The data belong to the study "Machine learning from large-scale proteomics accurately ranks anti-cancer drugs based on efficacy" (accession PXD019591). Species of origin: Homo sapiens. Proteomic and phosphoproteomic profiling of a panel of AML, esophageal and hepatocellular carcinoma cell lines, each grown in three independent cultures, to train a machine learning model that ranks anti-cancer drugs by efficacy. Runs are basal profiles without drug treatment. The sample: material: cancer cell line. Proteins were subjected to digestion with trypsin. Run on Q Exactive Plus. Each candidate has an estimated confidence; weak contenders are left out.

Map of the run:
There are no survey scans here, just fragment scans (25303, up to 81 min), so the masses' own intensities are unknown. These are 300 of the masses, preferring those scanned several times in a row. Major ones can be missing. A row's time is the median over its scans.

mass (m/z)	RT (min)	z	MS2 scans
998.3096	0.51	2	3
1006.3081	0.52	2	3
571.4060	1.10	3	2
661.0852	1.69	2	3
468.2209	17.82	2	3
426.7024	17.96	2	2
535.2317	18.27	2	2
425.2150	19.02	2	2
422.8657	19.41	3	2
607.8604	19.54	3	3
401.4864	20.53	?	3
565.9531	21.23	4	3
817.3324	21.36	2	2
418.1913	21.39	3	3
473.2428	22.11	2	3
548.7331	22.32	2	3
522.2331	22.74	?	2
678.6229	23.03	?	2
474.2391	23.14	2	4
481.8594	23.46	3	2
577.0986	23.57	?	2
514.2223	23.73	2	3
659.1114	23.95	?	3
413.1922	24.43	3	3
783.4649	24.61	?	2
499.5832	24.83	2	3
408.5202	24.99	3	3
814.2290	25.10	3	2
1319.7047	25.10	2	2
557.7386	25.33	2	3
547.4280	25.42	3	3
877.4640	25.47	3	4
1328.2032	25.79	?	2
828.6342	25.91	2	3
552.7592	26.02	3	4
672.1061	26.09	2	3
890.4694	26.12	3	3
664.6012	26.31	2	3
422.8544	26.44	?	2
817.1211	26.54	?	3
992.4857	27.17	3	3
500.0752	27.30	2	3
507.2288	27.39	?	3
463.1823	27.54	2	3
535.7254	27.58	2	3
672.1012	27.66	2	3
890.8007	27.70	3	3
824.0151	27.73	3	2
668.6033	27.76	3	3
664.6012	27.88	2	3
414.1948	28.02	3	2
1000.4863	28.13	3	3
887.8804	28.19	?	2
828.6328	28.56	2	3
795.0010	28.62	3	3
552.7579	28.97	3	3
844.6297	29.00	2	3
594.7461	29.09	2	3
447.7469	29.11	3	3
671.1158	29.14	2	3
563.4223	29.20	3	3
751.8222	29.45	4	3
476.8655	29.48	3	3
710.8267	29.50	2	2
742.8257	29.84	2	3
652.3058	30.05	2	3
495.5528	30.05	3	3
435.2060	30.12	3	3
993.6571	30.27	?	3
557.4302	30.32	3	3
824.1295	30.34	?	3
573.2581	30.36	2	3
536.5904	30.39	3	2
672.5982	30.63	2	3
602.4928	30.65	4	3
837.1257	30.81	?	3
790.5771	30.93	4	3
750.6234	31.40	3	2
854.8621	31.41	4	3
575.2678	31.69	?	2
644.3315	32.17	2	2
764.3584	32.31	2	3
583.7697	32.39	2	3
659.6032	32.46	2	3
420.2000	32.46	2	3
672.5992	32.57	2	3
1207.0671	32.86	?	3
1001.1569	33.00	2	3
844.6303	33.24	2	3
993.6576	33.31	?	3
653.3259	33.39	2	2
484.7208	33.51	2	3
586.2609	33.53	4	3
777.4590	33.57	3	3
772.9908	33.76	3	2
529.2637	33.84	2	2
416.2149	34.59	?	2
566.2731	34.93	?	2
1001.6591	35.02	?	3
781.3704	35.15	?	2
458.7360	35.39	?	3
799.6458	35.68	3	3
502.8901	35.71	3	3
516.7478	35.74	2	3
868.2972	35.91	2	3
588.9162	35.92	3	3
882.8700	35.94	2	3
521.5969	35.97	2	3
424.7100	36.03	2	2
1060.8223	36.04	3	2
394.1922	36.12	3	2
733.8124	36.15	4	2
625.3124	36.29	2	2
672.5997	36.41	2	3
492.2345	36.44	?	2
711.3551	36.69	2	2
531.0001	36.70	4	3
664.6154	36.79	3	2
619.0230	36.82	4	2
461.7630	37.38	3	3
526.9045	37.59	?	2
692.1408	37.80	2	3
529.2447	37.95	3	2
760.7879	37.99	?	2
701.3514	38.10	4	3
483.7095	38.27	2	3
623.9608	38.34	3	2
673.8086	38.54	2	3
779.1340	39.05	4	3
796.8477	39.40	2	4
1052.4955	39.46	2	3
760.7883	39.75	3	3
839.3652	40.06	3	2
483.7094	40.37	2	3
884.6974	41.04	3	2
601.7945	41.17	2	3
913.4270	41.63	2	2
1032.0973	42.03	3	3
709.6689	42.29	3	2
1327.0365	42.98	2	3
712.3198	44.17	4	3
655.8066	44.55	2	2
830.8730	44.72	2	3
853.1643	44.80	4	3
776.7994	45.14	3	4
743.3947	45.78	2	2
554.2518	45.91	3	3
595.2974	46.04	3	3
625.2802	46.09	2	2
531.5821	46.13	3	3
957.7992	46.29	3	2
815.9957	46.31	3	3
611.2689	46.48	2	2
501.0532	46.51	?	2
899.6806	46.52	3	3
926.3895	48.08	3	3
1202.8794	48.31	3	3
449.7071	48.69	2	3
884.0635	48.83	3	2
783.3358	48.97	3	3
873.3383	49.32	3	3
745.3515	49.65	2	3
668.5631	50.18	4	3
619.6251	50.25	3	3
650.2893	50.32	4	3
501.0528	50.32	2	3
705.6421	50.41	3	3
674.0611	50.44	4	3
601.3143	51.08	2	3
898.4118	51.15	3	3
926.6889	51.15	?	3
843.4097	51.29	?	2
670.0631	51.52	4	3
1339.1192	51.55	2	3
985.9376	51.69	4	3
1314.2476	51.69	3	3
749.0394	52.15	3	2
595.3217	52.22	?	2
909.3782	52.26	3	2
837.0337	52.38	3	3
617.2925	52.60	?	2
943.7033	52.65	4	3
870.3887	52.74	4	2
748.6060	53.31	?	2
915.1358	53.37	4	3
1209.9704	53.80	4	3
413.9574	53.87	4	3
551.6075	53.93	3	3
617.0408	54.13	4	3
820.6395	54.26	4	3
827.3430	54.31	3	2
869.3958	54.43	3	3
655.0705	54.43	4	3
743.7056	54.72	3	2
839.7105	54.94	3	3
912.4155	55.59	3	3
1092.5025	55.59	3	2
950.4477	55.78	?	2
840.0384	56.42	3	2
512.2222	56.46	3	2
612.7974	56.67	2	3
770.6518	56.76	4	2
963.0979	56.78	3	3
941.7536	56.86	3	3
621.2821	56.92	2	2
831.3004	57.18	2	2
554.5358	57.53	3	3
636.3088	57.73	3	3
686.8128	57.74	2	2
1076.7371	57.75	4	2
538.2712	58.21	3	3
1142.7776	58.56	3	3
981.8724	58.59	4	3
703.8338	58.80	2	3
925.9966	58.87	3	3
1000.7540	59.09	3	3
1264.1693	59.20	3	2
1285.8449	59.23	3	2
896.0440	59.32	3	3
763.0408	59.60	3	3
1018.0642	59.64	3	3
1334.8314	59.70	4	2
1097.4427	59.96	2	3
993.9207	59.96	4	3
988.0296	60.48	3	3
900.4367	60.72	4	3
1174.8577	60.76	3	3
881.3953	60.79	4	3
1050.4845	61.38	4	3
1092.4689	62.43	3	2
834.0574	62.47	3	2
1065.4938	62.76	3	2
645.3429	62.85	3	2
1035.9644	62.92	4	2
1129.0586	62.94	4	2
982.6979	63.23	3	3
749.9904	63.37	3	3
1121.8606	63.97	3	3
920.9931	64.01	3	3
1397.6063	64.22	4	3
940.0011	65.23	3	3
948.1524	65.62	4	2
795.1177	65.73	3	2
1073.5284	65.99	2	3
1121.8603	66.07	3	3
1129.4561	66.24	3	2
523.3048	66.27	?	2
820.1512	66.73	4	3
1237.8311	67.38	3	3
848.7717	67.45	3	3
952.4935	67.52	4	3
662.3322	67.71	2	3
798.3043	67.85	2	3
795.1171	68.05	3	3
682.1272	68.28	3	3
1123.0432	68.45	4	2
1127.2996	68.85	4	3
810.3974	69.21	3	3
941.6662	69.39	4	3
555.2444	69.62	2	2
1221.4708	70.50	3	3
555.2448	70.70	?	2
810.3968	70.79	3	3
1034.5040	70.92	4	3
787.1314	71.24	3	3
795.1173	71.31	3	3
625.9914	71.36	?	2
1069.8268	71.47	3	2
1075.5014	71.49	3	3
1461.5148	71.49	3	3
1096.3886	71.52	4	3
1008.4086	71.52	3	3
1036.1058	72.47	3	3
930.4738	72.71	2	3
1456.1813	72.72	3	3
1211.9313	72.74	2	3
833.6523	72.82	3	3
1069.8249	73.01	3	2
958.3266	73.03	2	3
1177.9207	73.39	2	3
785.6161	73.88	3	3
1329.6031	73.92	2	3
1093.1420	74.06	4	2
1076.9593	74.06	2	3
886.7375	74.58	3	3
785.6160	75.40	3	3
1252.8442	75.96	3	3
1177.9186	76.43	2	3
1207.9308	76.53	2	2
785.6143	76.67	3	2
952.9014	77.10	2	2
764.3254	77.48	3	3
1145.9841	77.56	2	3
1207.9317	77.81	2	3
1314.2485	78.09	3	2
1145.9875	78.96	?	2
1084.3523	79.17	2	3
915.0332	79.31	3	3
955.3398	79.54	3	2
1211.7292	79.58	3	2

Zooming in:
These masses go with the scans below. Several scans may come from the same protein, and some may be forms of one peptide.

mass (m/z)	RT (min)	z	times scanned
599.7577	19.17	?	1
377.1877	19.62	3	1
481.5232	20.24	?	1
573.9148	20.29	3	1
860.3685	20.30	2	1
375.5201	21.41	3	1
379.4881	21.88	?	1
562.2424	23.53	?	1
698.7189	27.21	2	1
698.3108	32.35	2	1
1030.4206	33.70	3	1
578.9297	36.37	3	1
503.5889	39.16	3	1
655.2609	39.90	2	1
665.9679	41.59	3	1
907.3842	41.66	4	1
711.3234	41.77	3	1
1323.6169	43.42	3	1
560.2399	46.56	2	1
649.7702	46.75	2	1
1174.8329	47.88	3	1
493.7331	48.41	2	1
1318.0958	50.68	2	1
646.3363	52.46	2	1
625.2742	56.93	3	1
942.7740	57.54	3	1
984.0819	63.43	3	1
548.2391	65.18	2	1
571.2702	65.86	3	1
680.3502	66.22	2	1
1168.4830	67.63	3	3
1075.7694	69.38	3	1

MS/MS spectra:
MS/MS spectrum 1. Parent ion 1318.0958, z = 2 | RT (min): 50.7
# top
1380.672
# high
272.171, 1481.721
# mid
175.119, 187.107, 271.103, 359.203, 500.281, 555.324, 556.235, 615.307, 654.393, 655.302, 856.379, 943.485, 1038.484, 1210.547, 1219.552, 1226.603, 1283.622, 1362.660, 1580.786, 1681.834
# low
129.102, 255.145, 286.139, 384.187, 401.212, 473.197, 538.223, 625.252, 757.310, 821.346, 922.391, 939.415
Candidates, best first:
* SNS(+79.97)IDGSNVTVTPGPGEQTVDVEPR 0.50
* SNSIDGS(+79.97)NVTVTPGPGEQTVDVEPR 0.25
* S(+79.97)NSIDGSNVTVTPGPGEQTVDVEPR 0.20
Positional isomers that this scan does not fully resolve.
Protein: Transcriptional-regulating factor 1 (TRERF1, Q96PN7)
Identified fragments (best match): y13 at 1380.67; y14 at 1481.72; y2 at 272.17; y16 at 1681.83; y4 at 500.28; y12 at 1283.62; y15 at 1580.79; b9-H3PO4 at 856.38; y5 at 615.31; y11 at 1226.60; b6-H3PO4 at 556.24; y8 at 943.49; b3-H3PO4 at 271.10; y1 at 175.12; y13-H2O at 1362.66; b4-H3PO4 at 384.19; y3 at 401.21; b8-H3PO4 at 757.31; int IDG at 286.14; y2-NH3 at 255.15

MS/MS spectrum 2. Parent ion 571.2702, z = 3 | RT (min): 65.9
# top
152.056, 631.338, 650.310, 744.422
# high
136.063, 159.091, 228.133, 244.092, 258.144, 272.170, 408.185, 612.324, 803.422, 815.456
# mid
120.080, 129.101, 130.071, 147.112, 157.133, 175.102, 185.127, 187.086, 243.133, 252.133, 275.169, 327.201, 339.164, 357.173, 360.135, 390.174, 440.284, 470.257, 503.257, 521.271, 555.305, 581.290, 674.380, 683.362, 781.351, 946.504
Candidates, best first:
* SS(+79.97)PATLEMAIENLQK 0.55
* S(+79.97)SPATLEMAIENLQK 0.20
* SSPAT(+79.97)LEMAIENLQK 0.10
Positional isomers that this scan does not fully resolve.
Protein: DNA-binding protein RFX2 (RFX2, P48378)
Identified fragments (best match): y5 at 631.34; y6 at 744.42; y7 at 815.46; y2-NH3 at 258.14; int IEN at 357.17; y2 at 275.17; y1-H2O at 129.10; y8 at 946.50; int IEN-H2O at 339.16; y1 at 147.11; int IENL at 470.26

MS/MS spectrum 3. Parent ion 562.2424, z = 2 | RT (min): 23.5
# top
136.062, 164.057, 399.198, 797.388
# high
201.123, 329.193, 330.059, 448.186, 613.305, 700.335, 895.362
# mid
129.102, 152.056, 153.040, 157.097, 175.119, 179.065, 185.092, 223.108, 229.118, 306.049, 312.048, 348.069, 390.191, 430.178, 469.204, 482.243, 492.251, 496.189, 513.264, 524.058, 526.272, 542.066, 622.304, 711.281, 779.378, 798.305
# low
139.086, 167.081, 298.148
Candidates, best first:
* VEPSSQS(+79.97)PGR 0.99
Protein: ELKS/Rab6-interacting/CAST family member 1 (ERC1, Q8IUD2)
Identified fragments: y8-H3PO4++ at 399.20; y8-H3PO4 at 797.39; y8++ at 448.19; y3 at 329.19; a2 at 201.12; y7-H3PO4 at 700.34; y6-H3PO4 at 613.31; y8 at 895.36; b2 at 229.12; y6 at 711.28; int PS at 185.09; y1 at 175.12; int PS-CO at 157.10; y7 at 798.31; y4 at 496.19; y5-H3PO4 at 526.27; int PS-H2O at 167.08

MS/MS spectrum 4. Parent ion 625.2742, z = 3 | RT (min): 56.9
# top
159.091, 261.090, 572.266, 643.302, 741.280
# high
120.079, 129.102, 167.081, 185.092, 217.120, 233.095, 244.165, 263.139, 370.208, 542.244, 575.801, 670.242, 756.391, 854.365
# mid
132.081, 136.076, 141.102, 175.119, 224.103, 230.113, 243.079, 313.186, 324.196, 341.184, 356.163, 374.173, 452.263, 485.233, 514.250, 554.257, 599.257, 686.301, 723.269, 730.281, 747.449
Candidates, best first:
* EMLWGSSTQLASDGS(+79.97)PK 0.99
Protein: Dedicator of cytokinesis protein 11 (DOCK11, Q5JSL3)
Identified fragments: y7-H3PO4 at 643.30; y6-H3PO4 at 572.27; y7 at 741.28; imm(W) at 159.09; b2 at 261.09; y8-H3PO4 at 756.39; y6 at 670.24; y2 at 244.17; y4-H3PO4 at 370.21; a2 at 233.10; y8 at 854.37; y1-H2O at 129.10; y10++ at 542.24; b3 at 374.17; y5-H3PO4 at 485.23; b3-H2O at 356.16; int TQ at 230.11; b2-H2O at 243.08; y7-H2O at 723.27; y3-H3PO4 at 313.19; b6-H2O at 686.30

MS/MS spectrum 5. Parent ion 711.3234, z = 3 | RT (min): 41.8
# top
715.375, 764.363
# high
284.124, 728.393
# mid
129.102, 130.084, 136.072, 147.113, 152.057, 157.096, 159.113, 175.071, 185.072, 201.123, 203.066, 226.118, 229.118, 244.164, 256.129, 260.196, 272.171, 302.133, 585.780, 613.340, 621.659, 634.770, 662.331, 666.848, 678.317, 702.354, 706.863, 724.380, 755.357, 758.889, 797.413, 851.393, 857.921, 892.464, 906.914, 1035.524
Candidates, best first:
* DSVESSPPSITHS(+79.97)PQNELK 0.95
Protein: Zinc finger protein 800 (ZNF800, Q2TB10)
Identified fragments: y13-H3PO4++ at 715.38; y13++ at 764.36; b3-H2O at 284.12; y6 at 728.39; y1-H2O at 129.10; b2 at 203.07; y16-H2O++ at 906.91; y12-H3PO4++ at 666.85; a2 at 175.07; y14-H3PO4++ at 758.89; y1 at 147.11; int VE at 229.12; y13-H2O++ at 755.36; int SI at 201.12; y2 at 260.20; y9-H3PO4 at 1035.52; y15++ at 851.39; int PQ at 226.12; b3 at 302.13; y7-H3PO4 at 797.41; y1-NH3 at 130.08

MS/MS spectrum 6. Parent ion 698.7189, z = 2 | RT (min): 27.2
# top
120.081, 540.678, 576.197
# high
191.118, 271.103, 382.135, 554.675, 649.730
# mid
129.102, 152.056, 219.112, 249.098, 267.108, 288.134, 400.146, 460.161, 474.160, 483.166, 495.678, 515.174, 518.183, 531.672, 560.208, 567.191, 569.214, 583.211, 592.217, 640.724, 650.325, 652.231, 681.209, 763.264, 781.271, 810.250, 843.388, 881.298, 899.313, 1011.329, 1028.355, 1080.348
Candidates, best first:
* FAS(+79.97)DDEHDEHD 0.99
Protein: Lupus La protein (SSB, P05455)
Identified fragments: y9-H3PO4++ at 540.68; imm(F) at 120.08; y10-H3PO4++ at 576.20; prec-H3PO4++ at 649.73; y3-H2O at 382.14; y2 at 271.10; a2 at 191.12; y5 at 652.23; y9-H3PO4 at 1080.35; b3-H3PO4 at 288.13; y3 at 400.15; b9-H3PO4 at 1028.36; b8-H3PO4 at 899.31; y8 at 1011.33; b2 at 219.11; b10-H3PO4++ at 583.21; int EH at 267.11; y6 at 781.27; y4 at 515.17; int EH-H2O at 249.10; y6-H2O at 763.26; b5-H3PO4 at 518.18

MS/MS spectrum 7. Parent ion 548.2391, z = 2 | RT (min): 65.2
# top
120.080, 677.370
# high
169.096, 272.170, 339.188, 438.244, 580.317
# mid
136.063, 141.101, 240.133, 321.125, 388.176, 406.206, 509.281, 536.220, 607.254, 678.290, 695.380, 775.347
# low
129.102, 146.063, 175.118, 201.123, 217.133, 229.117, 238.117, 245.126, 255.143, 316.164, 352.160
Candidates, best first:
* (+42.01)-MFPAAPS(+79.97)PR 0.99
Protein: Nuclear pore complex protein Nup133 (NUP133, Q8WUM0)
Identified fragments: imm(F) at 120.08; y7-H3PO4 at 677.37; y2 at 272.17; y4-H3PO4 at 438.24; y6-H3PO4 at 580.32; y7-H3PO4++ at 339.19; int PA at 169.10; y5-H3PO4 at 509.28; int PAA at 240.13; int PA-CO at 141.10; y7++ at 388.18; y7 at 775.35; y5 at 607.25; y4 at 536.22; y6 at 678.29; b2 at 321.13; int FP at 245.13; y1 at 175.12; int FP-CO at 217.13; int FPA at 316.16; y2-NH3 at 255.14; a1 at 146.06

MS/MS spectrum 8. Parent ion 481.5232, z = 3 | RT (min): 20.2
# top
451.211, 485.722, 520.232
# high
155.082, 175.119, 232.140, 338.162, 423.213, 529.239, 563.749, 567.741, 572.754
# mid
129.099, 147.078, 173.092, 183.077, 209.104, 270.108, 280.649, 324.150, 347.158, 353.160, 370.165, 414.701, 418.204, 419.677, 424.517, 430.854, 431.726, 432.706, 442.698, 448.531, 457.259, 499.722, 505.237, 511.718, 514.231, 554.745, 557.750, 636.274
Candidates, best first:
* EASSS(+79.97)PEDRNDR 0.98
Protein: E3 ubiquitin-protein ligase RNF220 (RNF220, Q5VTB9)
Identified fragments: y7++ at 451.21; y8-H3PO4++ at 485.72; y1 at 175.12; y9-H3PO4++ at 529.24; y10-H3PO4++ at 572.75; y5++ at 338.16; y4++ at 280.65; b2-H2O at 183.08; a2 at 173.09; b3-H2O at 270.11; y7-NH3++ at 442.70

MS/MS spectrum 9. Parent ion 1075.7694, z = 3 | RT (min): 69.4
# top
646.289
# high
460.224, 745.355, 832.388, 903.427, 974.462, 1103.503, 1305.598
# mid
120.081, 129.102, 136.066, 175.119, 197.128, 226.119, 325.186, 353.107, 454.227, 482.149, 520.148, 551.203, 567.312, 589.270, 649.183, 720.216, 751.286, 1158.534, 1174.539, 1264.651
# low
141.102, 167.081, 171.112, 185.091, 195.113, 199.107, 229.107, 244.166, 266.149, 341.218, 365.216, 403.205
Candidates, best first:
* VPVQEIDDDFFPS(+79.97)S(+79.97)GEEAEAASVGEGGGGGR 0.90
Protein: DNA excision repair protein ERCC-6 (ERCC6, Q03468)
Identified fragments: y8 at 646.29; y10 at 832.39; y12 at 974.46; y11 at 903.43; y13 at 1103.50; y6 at 460.22; y9 at 745.36; b11 at 1305.60; y14 at 1174.54; imm(F) at 120.08; int PVQE at 454.23; int PVQEI at 567.31; b10 at 1158.53; y1 at 175.12; y7 at 589.27; int PVQ at 325.19; b2 at 197.13; y5 at 403.21

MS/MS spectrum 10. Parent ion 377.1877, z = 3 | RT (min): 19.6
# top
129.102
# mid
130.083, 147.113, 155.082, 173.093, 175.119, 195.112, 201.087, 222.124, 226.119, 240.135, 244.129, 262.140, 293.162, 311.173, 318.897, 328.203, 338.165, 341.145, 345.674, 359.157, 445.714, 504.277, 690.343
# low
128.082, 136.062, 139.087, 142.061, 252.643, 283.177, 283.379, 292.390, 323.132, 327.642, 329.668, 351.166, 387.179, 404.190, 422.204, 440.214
Candidates, best first:
* (-17.03)-QKAEADKNDK 0.99
Protein: Heat shock protein HSP 90-beta (HSP90AB1, P08238) (or a close relative)
Identified fragments: y1-H2O at 129.10; b2 at 240.14; b3 at 311.17; b3-H2O at 293.16; y6 at 690.34; b2-H2O at 222.12; y1 at 147.11; y2-H2O at 244.13; y2 at 262.14; y8++ at 445.71; y4 at 504.28; y3-NH3 at 359.16; y6++ at 345.67; b4-H2O at 422.20; b4 at 440.21; y4++ at 252.64; a3 at 283.18

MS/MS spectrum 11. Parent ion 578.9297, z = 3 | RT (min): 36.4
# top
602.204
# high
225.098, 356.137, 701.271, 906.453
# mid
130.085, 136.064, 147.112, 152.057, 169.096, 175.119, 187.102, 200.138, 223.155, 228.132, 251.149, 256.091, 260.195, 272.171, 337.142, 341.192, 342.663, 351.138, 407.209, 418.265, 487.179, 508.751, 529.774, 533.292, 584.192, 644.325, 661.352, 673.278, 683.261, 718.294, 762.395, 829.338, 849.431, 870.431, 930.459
Candidates, best first:
* SHMMDVQGSTQDSAIK 0.99
Protein: Protein disulfide-isomerase A4 (PDIA4, P13667)
Identified fragments: b5 at 602.20; b2 at 225.10; y9 at 906.45; b6 at 701.27; b3 at 356.14; y5 at 533.29; y7 at 762.40; y6 at 661.35; y4 at 418.27; y1 at 147.11; y1-NH3 at 130.09; y8 at 849.43; a6 at 673.28; y6-NH3 at 644.33; b4 at 487.18; b5-H2O at 584.19; int VQ at 228.13; b6-H2O at 683.26; y10-H2O++ at 508.75; int VQ-CO at 200.14; b7 at 829.34; y2 at 260.20; b6++ at 351.14

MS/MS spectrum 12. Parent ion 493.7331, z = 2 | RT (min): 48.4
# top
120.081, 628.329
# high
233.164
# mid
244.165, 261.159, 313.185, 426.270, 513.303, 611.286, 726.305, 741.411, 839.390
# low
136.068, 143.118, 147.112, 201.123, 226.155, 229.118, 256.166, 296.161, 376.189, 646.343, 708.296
Candidates, best first:
* FLDSIS(+79.97)PK 0.98
Protein: Zinc finger protein 800 (ZNF800, Q2TB10)
Identified fragments: imm(F) at 120.08; y6-H3PO4 at 628.33; a2 at 233.16; y5-H3PO4 at 513.30; y7-H3PO4 at 741.41; y2 at 244.17; y6 at 726.31; y3-H3PO4 at 313.19; y4-H3PO4 at 426.27; b2 at 261.16; y5 at 611.29; y7 at 839.39; y2-H2O at 226.16; y6-H2O at 708.30; y1 at 147.11; int SI at 201.12; b3 at 376.19; int LD at 229.12

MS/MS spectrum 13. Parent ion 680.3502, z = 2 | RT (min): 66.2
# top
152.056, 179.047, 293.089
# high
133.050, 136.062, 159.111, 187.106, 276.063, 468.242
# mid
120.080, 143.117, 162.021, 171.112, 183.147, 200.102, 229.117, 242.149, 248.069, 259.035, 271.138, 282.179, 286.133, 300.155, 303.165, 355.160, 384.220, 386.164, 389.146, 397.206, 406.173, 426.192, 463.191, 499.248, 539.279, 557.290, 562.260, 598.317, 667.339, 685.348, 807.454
Candidates, best first:
* SVLDAAQIVGLNC(+57.02) 0.99
Protein: Heat shock protein 105 kDa (HSPH1, Q92598)
Identified fragments: y2 at 293.09; y1 at 179.05; a2 at 159.11; y2-NH3 at 276.06; b2 at 187.11; b5-H2O at 468.24; b6-H2O at 539.28; int AAQI at 384.22; int GL-CO at 143.12; int AAQ at 271.14; int GL at 171.11; int DAAQ at 386.16; y5 at 562.26; int LDA at 300.16; b7 at 685.35; b4-H2O at 397.21; int AQ at 200.10; y4 at 463.19; int LD at 229.12; b6 at 557.29; b3-H2O at 282.18; b7-H2O at 667.34; int QI at 242.15; y3 at 406.17; y3-NH3 at 389.15

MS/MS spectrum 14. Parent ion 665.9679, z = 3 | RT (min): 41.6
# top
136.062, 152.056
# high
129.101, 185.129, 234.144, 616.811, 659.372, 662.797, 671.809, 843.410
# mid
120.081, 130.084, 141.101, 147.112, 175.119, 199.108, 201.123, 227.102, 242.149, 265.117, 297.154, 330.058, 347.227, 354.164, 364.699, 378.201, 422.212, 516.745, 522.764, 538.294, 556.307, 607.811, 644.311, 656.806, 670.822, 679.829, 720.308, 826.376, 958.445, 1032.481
Candidates, best first:
* AALQTAPESADDS(+79.97)PSQLSK 0.90
Protein: Forkhead box protein O3 (FOXO3, O43524)
Identified fragments: y6 at 659.37; y1-H2O at 129.10; y13-H3PO4++ at 671.81; y2 at 234.14; y8-H3PO4 at 843.41; y7-H3PO4++ at 364.70; y1 at 147.11; y9-H3PO4 at 958.45; b6-H2O at 538.29; y3 at 347.23; y8-H3PO4++ at 422.21; y1-NH3 at 130.08; b6 at 556.31; y7 at 826.38

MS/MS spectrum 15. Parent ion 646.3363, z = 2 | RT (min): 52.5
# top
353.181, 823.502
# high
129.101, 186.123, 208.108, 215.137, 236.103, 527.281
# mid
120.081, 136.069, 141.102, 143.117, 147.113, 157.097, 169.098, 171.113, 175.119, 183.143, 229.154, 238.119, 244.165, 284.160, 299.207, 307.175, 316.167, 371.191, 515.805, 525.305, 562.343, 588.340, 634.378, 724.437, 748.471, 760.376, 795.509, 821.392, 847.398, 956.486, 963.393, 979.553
Candidates, best first:
* KGLPLGSAVSS(+79.97)PV 0.80
* none of these 0.20
Protein: Nuclear pore complex protein Nup133 (NUP133, Q8WUM0), if the peptide is right
Identified fragments: b9 at 823.50; b2 at 186.12; y2 at 215.14; b8 at 724.44; y4-H3PO4 at 371.19; a9 at 795.51; b3 at 299.21; int PLGSAV at 525.31; y3-H3PO4 at 284.16; b2-NH3 at 169.10; b11-H3PO4 at 979.55

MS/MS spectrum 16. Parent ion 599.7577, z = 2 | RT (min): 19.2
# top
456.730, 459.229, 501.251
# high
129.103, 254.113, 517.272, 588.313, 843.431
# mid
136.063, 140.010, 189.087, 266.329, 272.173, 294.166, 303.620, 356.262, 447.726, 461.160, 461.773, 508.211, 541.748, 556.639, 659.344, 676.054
Candidates, best first:
* STS(+79.97)PSAAGGQQK 0.90
Protein: Zinc finger protein 800 (ZNF800, Q2TB10)
Identified fragments: y10-H3PO4++ at 456.73; y9 at 843.43; y6 at 588.31; y5 at 517.27; y1-H2O at 129.10; y7 at 659.34; b2 at 189.09

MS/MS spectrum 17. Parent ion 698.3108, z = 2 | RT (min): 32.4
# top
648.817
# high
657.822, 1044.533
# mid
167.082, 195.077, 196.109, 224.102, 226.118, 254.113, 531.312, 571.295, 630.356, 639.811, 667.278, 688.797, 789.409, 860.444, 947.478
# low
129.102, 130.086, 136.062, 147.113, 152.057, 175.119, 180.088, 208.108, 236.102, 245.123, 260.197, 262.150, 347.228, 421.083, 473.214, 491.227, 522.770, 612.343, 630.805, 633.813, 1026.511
Candidates, best first:
* SS(+79.97)PPSAGNSPSSLK 0.75
* S(+79.97)SPPSAGNSPSSLK 0.20
Positional isomers that this scan does not fully resolve.
Protein: Krueppel-like factor 3 (KLF3, P57682)
Identified fragments (best match): y11 at 1044.53; y12++ at 571.30; y8 at 789.41; y10 at 947.48; y9 at 860.44; y5 at 531.31; b3-H3PO4 at 254.11; y1-H2O at 129.10; y11-H2O at 1026.51; y11++ at 522.77; y1 at 147.11; y1-NH3 at 130.09; y3 at 347.23; y2 at 260.20

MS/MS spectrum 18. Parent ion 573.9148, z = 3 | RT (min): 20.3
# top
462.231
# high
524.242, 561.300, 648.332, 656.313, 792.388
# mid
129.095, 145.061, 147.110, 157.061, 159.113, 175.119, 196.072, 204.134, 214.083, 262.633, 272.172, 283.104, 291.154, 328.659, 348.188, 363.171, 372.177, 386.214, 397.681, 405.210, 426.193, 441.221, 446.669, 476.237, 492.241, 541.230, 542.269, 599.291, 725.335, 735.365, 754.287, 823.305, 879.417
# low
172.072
Candidates, best first:
* RTNS(+79.97)TGGSSGSSVGGGSGK 0.60
* RT(+79.97)NSTGGSSGSSVGGGSGK 0.25
* RTNST(+79.97)GGSSGSSVGGGSGK 0.10
Positional isomers that this scan does not fully resolve.
Protein: ELKS/Rab6-interacting/CAST family member 1 (ERC1, Q8IUD2)
Identified fragments (best match): y6 at 462.23; y7 at 561.30; y8 at 648.33; y10 at 792.39; b7-H3PO4 at 656.31; b8-H2O at 823.31; b7 at 754.29; y9 at 735.37; y5 at 405.21; b5-H3PO4 at 542.27; y11 at 879.42; b4-H3PO4 at 441.22; y2 at 204.13; b6-H3PO4 at 599.29; int GS at 145.06; b7-H3PO4++ at 328.66; y4 at 348.19; b8-H3PO4++ at 372.18; int GGG at 172.07

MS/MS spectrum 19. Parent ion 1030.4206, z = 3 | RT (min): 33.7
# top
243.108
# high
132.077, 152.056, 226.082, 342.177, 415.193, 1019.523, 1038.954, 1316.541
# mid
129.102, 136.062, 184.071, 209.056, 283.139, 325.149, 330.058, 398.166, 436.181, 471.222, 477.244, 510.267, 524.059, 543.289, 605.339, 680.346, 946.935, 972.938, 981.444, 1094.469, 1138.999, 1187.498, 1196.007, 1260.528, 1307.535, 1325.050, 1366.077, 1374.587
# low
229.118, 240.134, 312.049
Candidates, best first:
* NQVEEDAEDS(+79.97)GEADDEEKPEIHKPGQN 0.90
Protein: WD repeat and HMG-box DNA-binding protein 1 (WDHD1, O75717)
Identified fragments: b2 at 243.11; y4 at 415.19; y9 at 1019.52; b2-NH3 at 226.08; b3 at 342.18; y19-H3PO4++ at 1038.95; y21-H3PO4++ at 1139.00; y5 at 543.29; int PEIHK at 605.34; y18-H3PO4++ at 981.44; b25-H3PO4++ at 1366.08; y4-NH3 at 398.17; y17++ at 946.94; int PGQ at 283.14; y6 at 680.35; b3-NH3 at 325.15; y9++ at 510.27; int PEIH at 477.24; b4 at 471.22; int VE at 229.12

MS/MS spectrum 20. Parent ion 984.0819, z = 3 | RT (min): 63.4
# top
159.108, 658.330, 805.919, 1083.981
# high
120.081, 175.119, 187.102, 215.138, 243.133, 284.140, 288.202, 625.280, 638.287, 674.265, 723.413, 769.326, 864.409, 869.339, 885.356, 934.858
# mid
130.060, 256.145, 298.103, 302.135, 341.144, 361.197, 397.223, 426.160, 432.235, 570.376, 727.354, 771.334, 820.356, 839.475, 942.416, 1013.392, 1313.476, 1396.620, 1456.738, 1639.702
Candidates, best first:
* LEQGEEPWIMGGEFPC(+57.02)QHS(+79.97)PEAWR 0.99
Protein: RB-associated KRAB zinc finger protein (RBAK, Q9NYW8)
Identified fragments: y18-H3PO4++ at 1083.98; y5 at 658.33; y1 at 175.12; int PW at 284.14; a2 at 215.14; y10-H3PO4++ at 625.28; y14++ at 869.34; y10++ at 674.27; y15++ at 934.86; b2 at 243.13; imm(F) at 120.08; y7-H3PO4 at 864.41; y14-H3PO4 at 1639.70; y3 at 432.24; y14-H3PO4++ at 820.36; y6-H3PO4 at 727.35; int PWI at 397.22; y16-H3PO4++ at 942.42; y11-H3PO4 at 1396.62; int PW-CO at 256.15; y2 at 361.20

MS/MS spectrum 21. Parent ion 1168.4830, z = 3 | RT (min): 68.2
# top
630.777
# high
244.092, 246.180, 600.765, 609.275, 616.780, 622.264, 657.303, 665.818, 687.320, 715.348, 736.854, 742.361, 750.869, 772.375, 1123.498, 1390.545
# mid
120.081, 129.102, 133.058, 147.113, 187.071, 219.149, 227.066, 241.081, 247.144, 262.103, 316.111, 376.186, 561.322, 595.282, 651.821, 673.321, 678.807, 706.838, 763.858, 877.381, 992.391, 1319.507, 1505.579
Candidates, best first: no confident match

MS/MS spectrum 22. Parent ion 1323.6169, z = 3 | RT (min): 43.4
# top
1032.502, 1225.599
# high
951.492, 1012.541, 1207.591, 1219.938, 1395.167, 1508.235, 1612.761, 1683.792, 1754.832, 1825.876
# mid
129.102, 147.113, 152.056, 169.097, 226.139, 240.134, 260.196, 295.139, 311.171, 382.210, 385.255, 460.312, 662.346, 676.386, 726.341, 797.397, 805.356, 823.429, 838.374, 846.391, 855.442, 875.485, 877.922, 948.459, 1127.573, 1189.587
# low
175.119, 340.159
Candidates, best first:
* GSS(+79.97)PQNTTTPKPSVEGQQPAAAAAC(+57.02)EPVDHAQSESILK 0.45
* GSSPQNTTT(+79.97)PKPSVEGQQPAAAAAC(+57.02)EPVDHAQSESILK 0.15
* GSSPQNT(+79.97)TTPKPSVEGQQPAAAAAC(+57.02)EPVDHAQSESILK 0.10
* GS(+79.97)SPQNTTTPKPSVEGQQPAAAAAC(+57.02)EPVDHAQSESILK 0.10
* none of these 0.20
Positional isomers that this scan does not fully resolve.
Protein: Inverted formin-2 (INF2, Q27J81)
Identified fragments (best match): y9 at 1012.54; y29++ at 1508.24; y15 at 1683.79; y14 at 1612.76; y16 at 1754.83; y17 at 1825.88; y35+++ at 1219.94; y10 at 1127.57; y12++ at 662.35; y8 at 875.49; y16++ at 877.92; y2 at 260.20; y1-H2O at 129.10; y4 at 460.31; int PA at 169.10; int PAA at 240.13; y6 at 676.39; int PAAA at 311.17; y1 at 147.11; int PAAAA at 382.21; int PQN at 340.16

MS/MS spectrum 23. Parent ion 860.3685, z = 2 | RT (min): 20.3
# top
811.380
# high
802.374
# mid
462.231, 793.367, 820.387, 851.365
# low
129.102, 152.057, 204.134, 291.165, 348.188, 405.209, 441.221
Candidates, best first:
* RTNS(+79.97)TGGSSGSSVGGGSGK 0.45
* RT(+79.97)NSTGGSSGSSVGGGSGK 0.15
* RTNSTGGSSGS(+79.97)SVGGGSGK 0.05
* RTNSTGGS(+79.97)SGSSVGGGSGK 0.05
* none of these 0.30
Positional isomers that this scan does not fully resolve.
Protein: ELKS/Rab6-interacting/CAST family member 1 (ERC1, Q8IUD2), if the peptide is right
Identified fragments (best match): prec-H3PO4++ at 811.38; y6 at 462.23; prec-H2O++ at 851.37; b4-H3PO4 at 441.22; y1-H2O at 129.10; y2 at 204.13; y5 at 405.21; y4 at 348.19; y3 at 291.17

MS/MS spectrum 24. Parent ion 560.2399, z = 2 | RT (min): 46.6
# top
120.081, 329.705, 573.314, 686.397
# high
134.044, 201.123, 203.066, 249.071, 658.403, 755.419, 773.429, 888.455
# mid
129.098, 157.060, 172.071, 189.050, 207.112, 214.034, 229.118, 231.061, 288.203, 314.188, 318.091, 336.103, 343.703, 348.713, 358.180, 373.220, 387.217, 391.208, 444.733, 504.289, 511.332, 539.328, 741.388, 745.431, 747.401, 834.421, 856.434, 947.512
Candidates, best first:
* FSRLS(+79.97)ISDD 0.99
Protein: mRNA decay activator protein ZFP36L2 (ZFP36L2, P47974) (or a close relative)
Identified fragments: b6-H3PO4 at 686.40; b5-H3PO4 at 573.31; imm(F) at 120.08; y2 at 249.07; int SD at 203.07; b8-H3PO4 at 888.46; y1 at 134.04; b7-H3PO4 at 773.43; int IS at 201.12; b3 at 391.21; y2-H2O at 231.06; b4 at 504.29; b7-H3PO4++ at 387.22; y3 at 336.10; b6-H3PO4++ at 343.70; a2 at 207.11; y3-H2O at 318.09; b8-H3PO4++ at 444.73

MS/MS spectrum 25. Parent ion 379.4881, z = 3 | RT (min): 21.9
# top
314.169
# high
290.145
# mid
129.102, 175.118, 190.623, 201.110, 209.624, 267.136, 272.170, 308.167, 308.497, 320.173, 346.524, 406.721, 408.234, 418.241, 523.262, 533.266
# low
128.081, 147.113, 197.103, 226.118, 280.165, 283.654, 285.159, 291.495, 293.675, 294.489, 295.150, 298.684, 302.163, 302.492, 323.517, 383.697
Candidates, best first:
* S(+79.97)RS(+79.97)IDKDR 0.99
Protein: Arginine/serine-rich protein PNISR (PNISR, Q8TF01)
Identified fragments: y2 at 290.15; y1 at 175.12; y3-NH3++ at 201.11; y3 at 418.24; y3++ at 209.62; y4 at 533.27; y4++ at 267.14

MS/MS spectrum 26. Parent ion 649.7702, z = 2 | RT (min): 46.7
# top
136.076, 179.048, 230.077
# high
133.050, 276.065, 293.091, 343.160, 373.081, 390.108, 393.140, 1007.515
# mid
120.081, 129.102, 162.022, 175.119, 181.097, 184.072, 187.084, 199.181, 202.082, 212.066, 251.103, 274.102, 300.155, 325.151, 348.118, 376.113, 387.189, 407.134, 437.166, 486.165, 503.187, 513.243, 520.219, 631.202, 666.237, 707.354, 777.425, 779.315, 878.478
Candidates, best first:
* NDYSGEILNNC(+57.02) 0.99
Protein: Signal transducer and activator of transcription 5B (STAT5B, P51692)
Identified fragments: imm(Y) at 136.08; b2 at 230.08; y1 at 179.05; y2 at 293.09; b3 at 393.14; y2-NH3 at 276.07; y3-NH3 at 390.11; y3 at 407.13; int SGE at 274.10; a2 at 202.08; b2-H2O at 212.07; b6 at 666.24; int YS at 251.10; int SGEI at 387.19; b3-NH3 at 376.11; int GEI at 300.16; b7 at 779.32; int YSGE at 437.17; y4 at 520.22; y4-NH3 at 503.19

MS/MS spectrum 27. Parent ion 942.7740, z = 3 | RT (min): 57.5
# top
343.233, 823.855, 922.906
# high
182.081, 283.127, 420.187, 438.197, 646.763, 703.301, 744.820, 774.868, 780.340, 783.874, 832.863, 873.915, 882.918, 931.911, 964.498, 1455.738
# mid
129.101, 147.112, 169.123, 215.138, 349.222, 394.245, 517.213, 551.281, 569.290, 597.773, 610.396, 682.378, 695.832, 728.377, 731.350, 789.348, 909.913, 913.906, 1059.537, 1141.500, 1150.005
Candidates, best first:
* RSNSS(+79.97)GNLHMAGLTASPTPPSSSIITY 0.35
* RSNS(+79.97)SGNLHMAGLTASPTPPSSSIITY 0.30
* RS(+79.97)NSSGNLHMAGLTASPTPPSSSIITY 0.25
Positional isomers that this scan does not fully resolve.
Protein: Serine/threonine-protein kinase tousled-like 1 (TLK1, Q9UKI8)
Identified fragments (best match): b18-H2O++ at 922.91; b16-H2O++ at 823.86; y2 at 283.13; b18++ at 931.91; b14-H2O++ at 744.82; b18-H3PO4++ at 882.92; b16++ at 832.86; y9 at 964.50; b12++ at 646.76; b15-H2O++ at 780.34; b16-H3PO4++ at 783.87; y1 at 182.08; b13++ at 703.30; int LT at 215.14; b12-H3PO4++ at 597.77; int PPSSSI at 569.29; b9++ at 517.21; b15++ at 789.35

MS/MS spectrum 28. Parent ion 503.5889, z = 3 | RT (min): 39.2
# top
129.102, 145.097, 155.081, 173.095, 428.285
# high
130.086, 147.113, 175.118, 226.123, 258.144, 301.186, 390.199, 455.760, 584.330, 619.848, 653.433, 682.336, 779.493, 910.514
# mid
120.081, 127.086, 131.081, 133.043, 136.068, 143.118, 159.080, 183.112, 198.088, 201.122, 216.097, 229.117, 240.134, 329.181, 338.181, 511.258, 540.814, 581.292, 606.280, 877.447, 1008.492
Candidates, best first:
* ATASGIMGS(+79.97)PKPAIK 0.99
Protein: Protein MCM10 homolog (MCM10, Q7L590)
Identified fragments: y1-H2O at 129.10; a2 at 145.10; b2 at 173.10; y4 at 428.29; b2-H2O at 155.08; y9-H3PO4 at 910.51; y1 at 147.11; y9-H3PO4++ at 455.76; y12-H3PO4++ at 584.33; y6 at 653.43; int SGI at 258.14; y1-NH3 at 130.09; y13-H3PO4++ at 619.85; y11-H3PO4++ at 540.81; int ASG-H2O at 198.09; y9 at 1008.49; y11-NH3++ at 581.29; y8 at 877.45; int ASG at 216.10; int ASGI at 329.18; int SGI-H2O at 240.13

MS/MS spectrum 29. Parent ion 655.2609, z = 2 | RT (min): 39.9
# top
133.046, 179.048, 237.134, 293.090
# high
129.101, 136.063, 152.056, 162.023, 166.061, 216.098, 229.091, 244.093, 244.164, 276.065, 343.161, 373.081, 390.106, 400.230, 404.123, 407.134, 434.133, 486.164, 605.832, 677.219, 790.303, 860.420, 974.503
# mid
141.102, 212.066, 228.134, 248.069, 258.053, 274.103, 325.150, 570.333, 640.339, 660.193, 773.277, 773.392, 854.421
Candidates, best first:
* NEC(+57.02)SGEILNNC(+57.02) 0.99
Protein: Signal transducer and activator of transcription 5A (STAT5A, P42229)
Identified fragments: y2 at 293.09; y1 at 179.05; b3 at 404.12; y3-NH3 at 390.11; b2 at 244.09; b6 at 677.22; y2-NH3 at 276.07; int EC(+57.02)SG at 434.13; y3 at 407.13; a2 at 216.10; b7 at 790.30; b6-NH3 at 660.19; int SGE at 274.10; b7-NH3 at 773.28

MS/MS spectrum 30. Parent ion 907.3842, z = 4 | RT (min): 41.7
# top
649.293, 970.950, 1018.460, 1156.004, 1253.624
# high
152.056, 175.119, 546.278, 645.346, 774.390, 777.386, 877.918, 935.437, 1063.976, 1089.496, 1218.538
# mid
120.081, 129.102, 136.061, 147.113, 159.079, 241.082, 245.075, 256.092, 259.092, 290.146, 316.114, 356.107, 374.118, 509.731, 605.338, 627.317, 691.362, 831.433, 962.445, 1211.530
Candidates, best first:
* FRNQVEEDAEDS(+79.97)GEADDEEKPEIHKPGQNSF 0.90
Protein: WD repeat and HMG-box DNA-binding protein 1 (WDHD1, O75717)
Identified fragments: y17++ at 970.95; y6 at 649.29; b8 at 1018.46; y21-H3PO4++ at 1156.00; y11 at 1253.62; b5 at 645.35; b10 at 1218.54; b6 at 774.39; b9 at 1089.50; y19++ at 1063.98; y16++ at 935.44; y15++ at 877.92; y7 at 777.39; b4 at 546.28; b8++ at 509.73; y12++ at 691.36; y11++ at 627.32; y17-NH3++ at 962.45; int EED-H2O at 356.11; int PEIHK at 605.34; int ED at 245.08; imm(F) at 120.08; int EED at 374.12; int EE-H2O at 241.08; int EE at 259.09; int EDA at 316.11

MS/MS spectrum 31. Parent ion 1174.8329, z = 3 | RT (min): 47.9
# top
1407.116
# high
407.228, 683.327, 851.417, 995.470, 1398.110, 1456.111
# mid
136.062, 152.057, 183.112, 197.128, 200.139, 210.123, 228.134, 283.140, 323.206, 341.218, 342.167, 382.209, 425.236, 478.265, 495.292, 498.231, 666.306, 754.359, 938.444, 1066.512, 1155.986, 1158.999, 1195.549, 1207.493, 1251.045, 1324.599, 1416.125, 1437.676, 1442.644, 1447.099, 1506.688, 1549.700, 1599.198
Candidates, best first:
* QVLTAPGS(+79.97)AGQPRSEDEDS(+79.97)LEEAGSPAPGPC(+57.02)PR 0.35
* QVLTAPGSAGQPRS(+79.97)EDEDS(+79.97)LEEAGSPAPGPC(+57.02)PR 0.20
* QVLTAPGS(+79.97)AGQPRS(+79.97)EDEDSLEEAGSPAPGPC(+57.02)PR 0.20
* QVLT(+79.97)APGSAGQPRSEDEDS(+79.97)LEEAGSPAPGPC(+57.02)PR 0.05
* none of these 0.20
Positional isomers that this scan does not fully resolve.
Protein: Kelch domain-containing protein 4 (KLHDC4, Q8TBB5)
Identified fragments (best match): y8 at 851.42; y6 at 683.33; y10 at 995.47; a2 at 200.14; y11 at 1066.51; b2 at 228.13; y12 at 1195.55; b5-H2O at 495.29; y9 at 938.44; b3 at 341.22; y13 at 1324.60; y15-H3PO4 at 1506.69; b2-H2O at 210.12; b4-NH3 at 425.24; b3-H2O at 323.21; y31-H3PO4++ at 1599.20; y6-NH3 at 666.31; y14 at 1437.68; int GQP at 283.14; y6++ at 342.17; y7 at 754.36

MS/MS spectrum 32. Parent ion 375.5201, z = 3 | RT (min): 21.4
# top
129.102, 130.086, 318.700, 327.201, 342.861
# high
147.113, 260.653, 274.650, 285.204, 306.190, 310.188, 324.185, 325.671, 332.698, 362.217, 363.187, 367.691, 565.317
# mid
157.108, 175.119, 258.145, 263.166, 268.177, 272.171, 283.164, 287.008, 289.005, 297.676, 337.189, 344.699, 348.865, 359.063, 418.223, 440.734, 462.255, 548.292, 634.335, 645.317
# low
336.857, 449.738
Candidates, best first:
* RKPS(+79.97)NVSEK 0.99
Protein: SAM domain-containing protein SAMSN-1 (SAMSN1, Q9NSI8)
Identified fragments: prec-H3PO4+++ at 342.86; y1-H2O at 129.10; y1-NH3 at 130.09; y3 at 363.19; y1 at 147.11; b2 at 285.20; b6-H3PO4++ at 332.70; b5-H3PO4 at 565.32; y4 at 462.26; b8-H3PO4++ at 440.73; y2-H2O at 258.15; b5-H3PO4++ at 283.16; y6-H3PO4 at 645.32; b2-NH3 at 268.18

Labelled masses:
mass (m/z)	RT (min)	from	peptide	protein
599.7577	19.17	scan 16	STS(+79.97)PSAAGGQQK	ZNF800
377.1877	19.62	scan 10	(-17.03)-QKAEADKNDK	HSP90AB1 (or a close relative)
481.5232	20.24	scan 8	EASSS(+79.97)PEDRNDR	RNF220
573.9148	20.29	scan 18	RTNS(+79.97)TGGSSGSSVGGGSGK (site uncertain)	ERC1
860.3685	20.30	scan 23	RTNS(+79.97)TGGSSGSSVGGGSGK (only a guess)	ERC1, if the peptide is right
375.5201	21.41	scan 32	RKPS(+79.97)NVSEK	SAMSN1
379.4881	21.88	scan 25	S(+79.97)RS(+79.97)IDKDR	PNISR
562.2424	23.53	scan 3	VEPSSQS(+79.97)PGR	ERC1
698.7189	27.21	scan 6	FAS(+79.97)DDEHDEHD	SSB
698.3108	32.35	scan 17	SS(+79.97)PPSAGNSPSSLK (site uncertain)	KLF3
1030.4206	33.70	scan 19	NQVEEDAEDS(+79.97)GEADDEEKPEIHKPGQN	WDHD1
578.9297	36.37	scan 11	SHMMDVQGSTQDSAIK	PDIA4
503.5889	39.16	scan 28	ATASGIMGS(+79.97)PKPAIK	MCM10
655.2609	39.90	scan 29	NEC(+57.02)SGEILNNC(+57.02)	STAT5A
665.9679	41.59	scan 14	AALQTAPESADDS(+79.97)PSQLSK	FOXO3
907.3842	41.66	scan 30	FRNQVEEDAEDS(+79.97)GEADDEEKPEIHKPGQNSF	WDHD1
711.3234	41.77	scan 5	DSVESSPPSITHS(+79.97)PQNELK	ZNF800
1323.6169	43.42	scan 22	GSS(+79.97)PQNTTTPKPSVEGQQPAAAAAC(+57.02)EPVDHAQSESILK (site uncertain)	INF2
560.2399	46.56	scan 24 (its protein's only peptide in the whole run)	FSRLS(+79.97)ISDD	ZFP36L2 (or a close relative) (rests on one peptide)
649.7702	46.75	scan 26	NDYSGEILNNC(+57.02)	STAT5B
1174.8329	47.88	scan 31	QVLTAPGS(+79.97)AGQPRSEDEDS(+79.97)LEEAGSPAPGPC(+57.02)PR (site uncertain)	KLHDC4
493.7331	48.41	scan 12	FLDSIS(+79.97)PK	ZNF800
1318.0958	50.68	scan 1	SNS(+79.97)IDGSNVTVTPGPGEQTVDVEPR (site uncertain)	TRERF1
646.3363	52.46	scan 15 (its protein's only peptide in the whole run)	KGLPLGSAVSS(+79.97)PV (uncertain)	NUP133, if the peptide is right (rests on one peptide)
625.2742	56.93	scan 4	EMLWGSSTQLASDGS(+79.97)PK	DOCK11
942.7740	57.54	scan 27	RSNSS(+79.97)GNLHMAGLTASPTPPSSSIITY (site uncertain)	TLK1
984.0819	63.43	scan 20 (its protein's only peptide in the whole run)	LEQGEEPWIMGGEFPC(+57.02)QHS(+79.97)PEAWR	RBAK (rests on one peptide)
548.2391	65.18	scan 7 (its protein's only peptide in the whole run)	(+42.01)-MFPAAPS(+79.97)PR	NUP133 (rests on one peptide)
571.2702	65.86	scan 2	SS(+79.97)PATLEMAIENLQK (site uncertain)	RFX2
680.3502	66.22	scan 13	SVLDAAQIVGLNC(+57.02)	HSPH1
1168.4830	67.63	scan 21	unlabelled	-
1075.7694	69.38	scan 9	VPVQEIDDDFFPS(+79.97)S(+79.97)GEEAEAASVGEGGGGGR	ERCC6

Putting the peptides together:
- Scans 3 and 18: 2 peptides of ELKS/Rab6-interacting/CAST family member 1 (ERC1, Q8IUD2). These scans cover residues 11-20 and 34-52 of its 1116 residues. Scan 23 may belong here too.
- Scans 5, 12 and 16: 3 peptides of Zinc finger protein 800 (ZNF800, Q2TB10). These scans cover residues 331-338, 414-432 and 460-471 of its 664 residues.
- Scans 19 and 30: 2 peptides of WD repeat and HMG-box DNA-binding protein 1 (WDHD1, O75717). These scans cover residues 857-887 of its 1129 residues.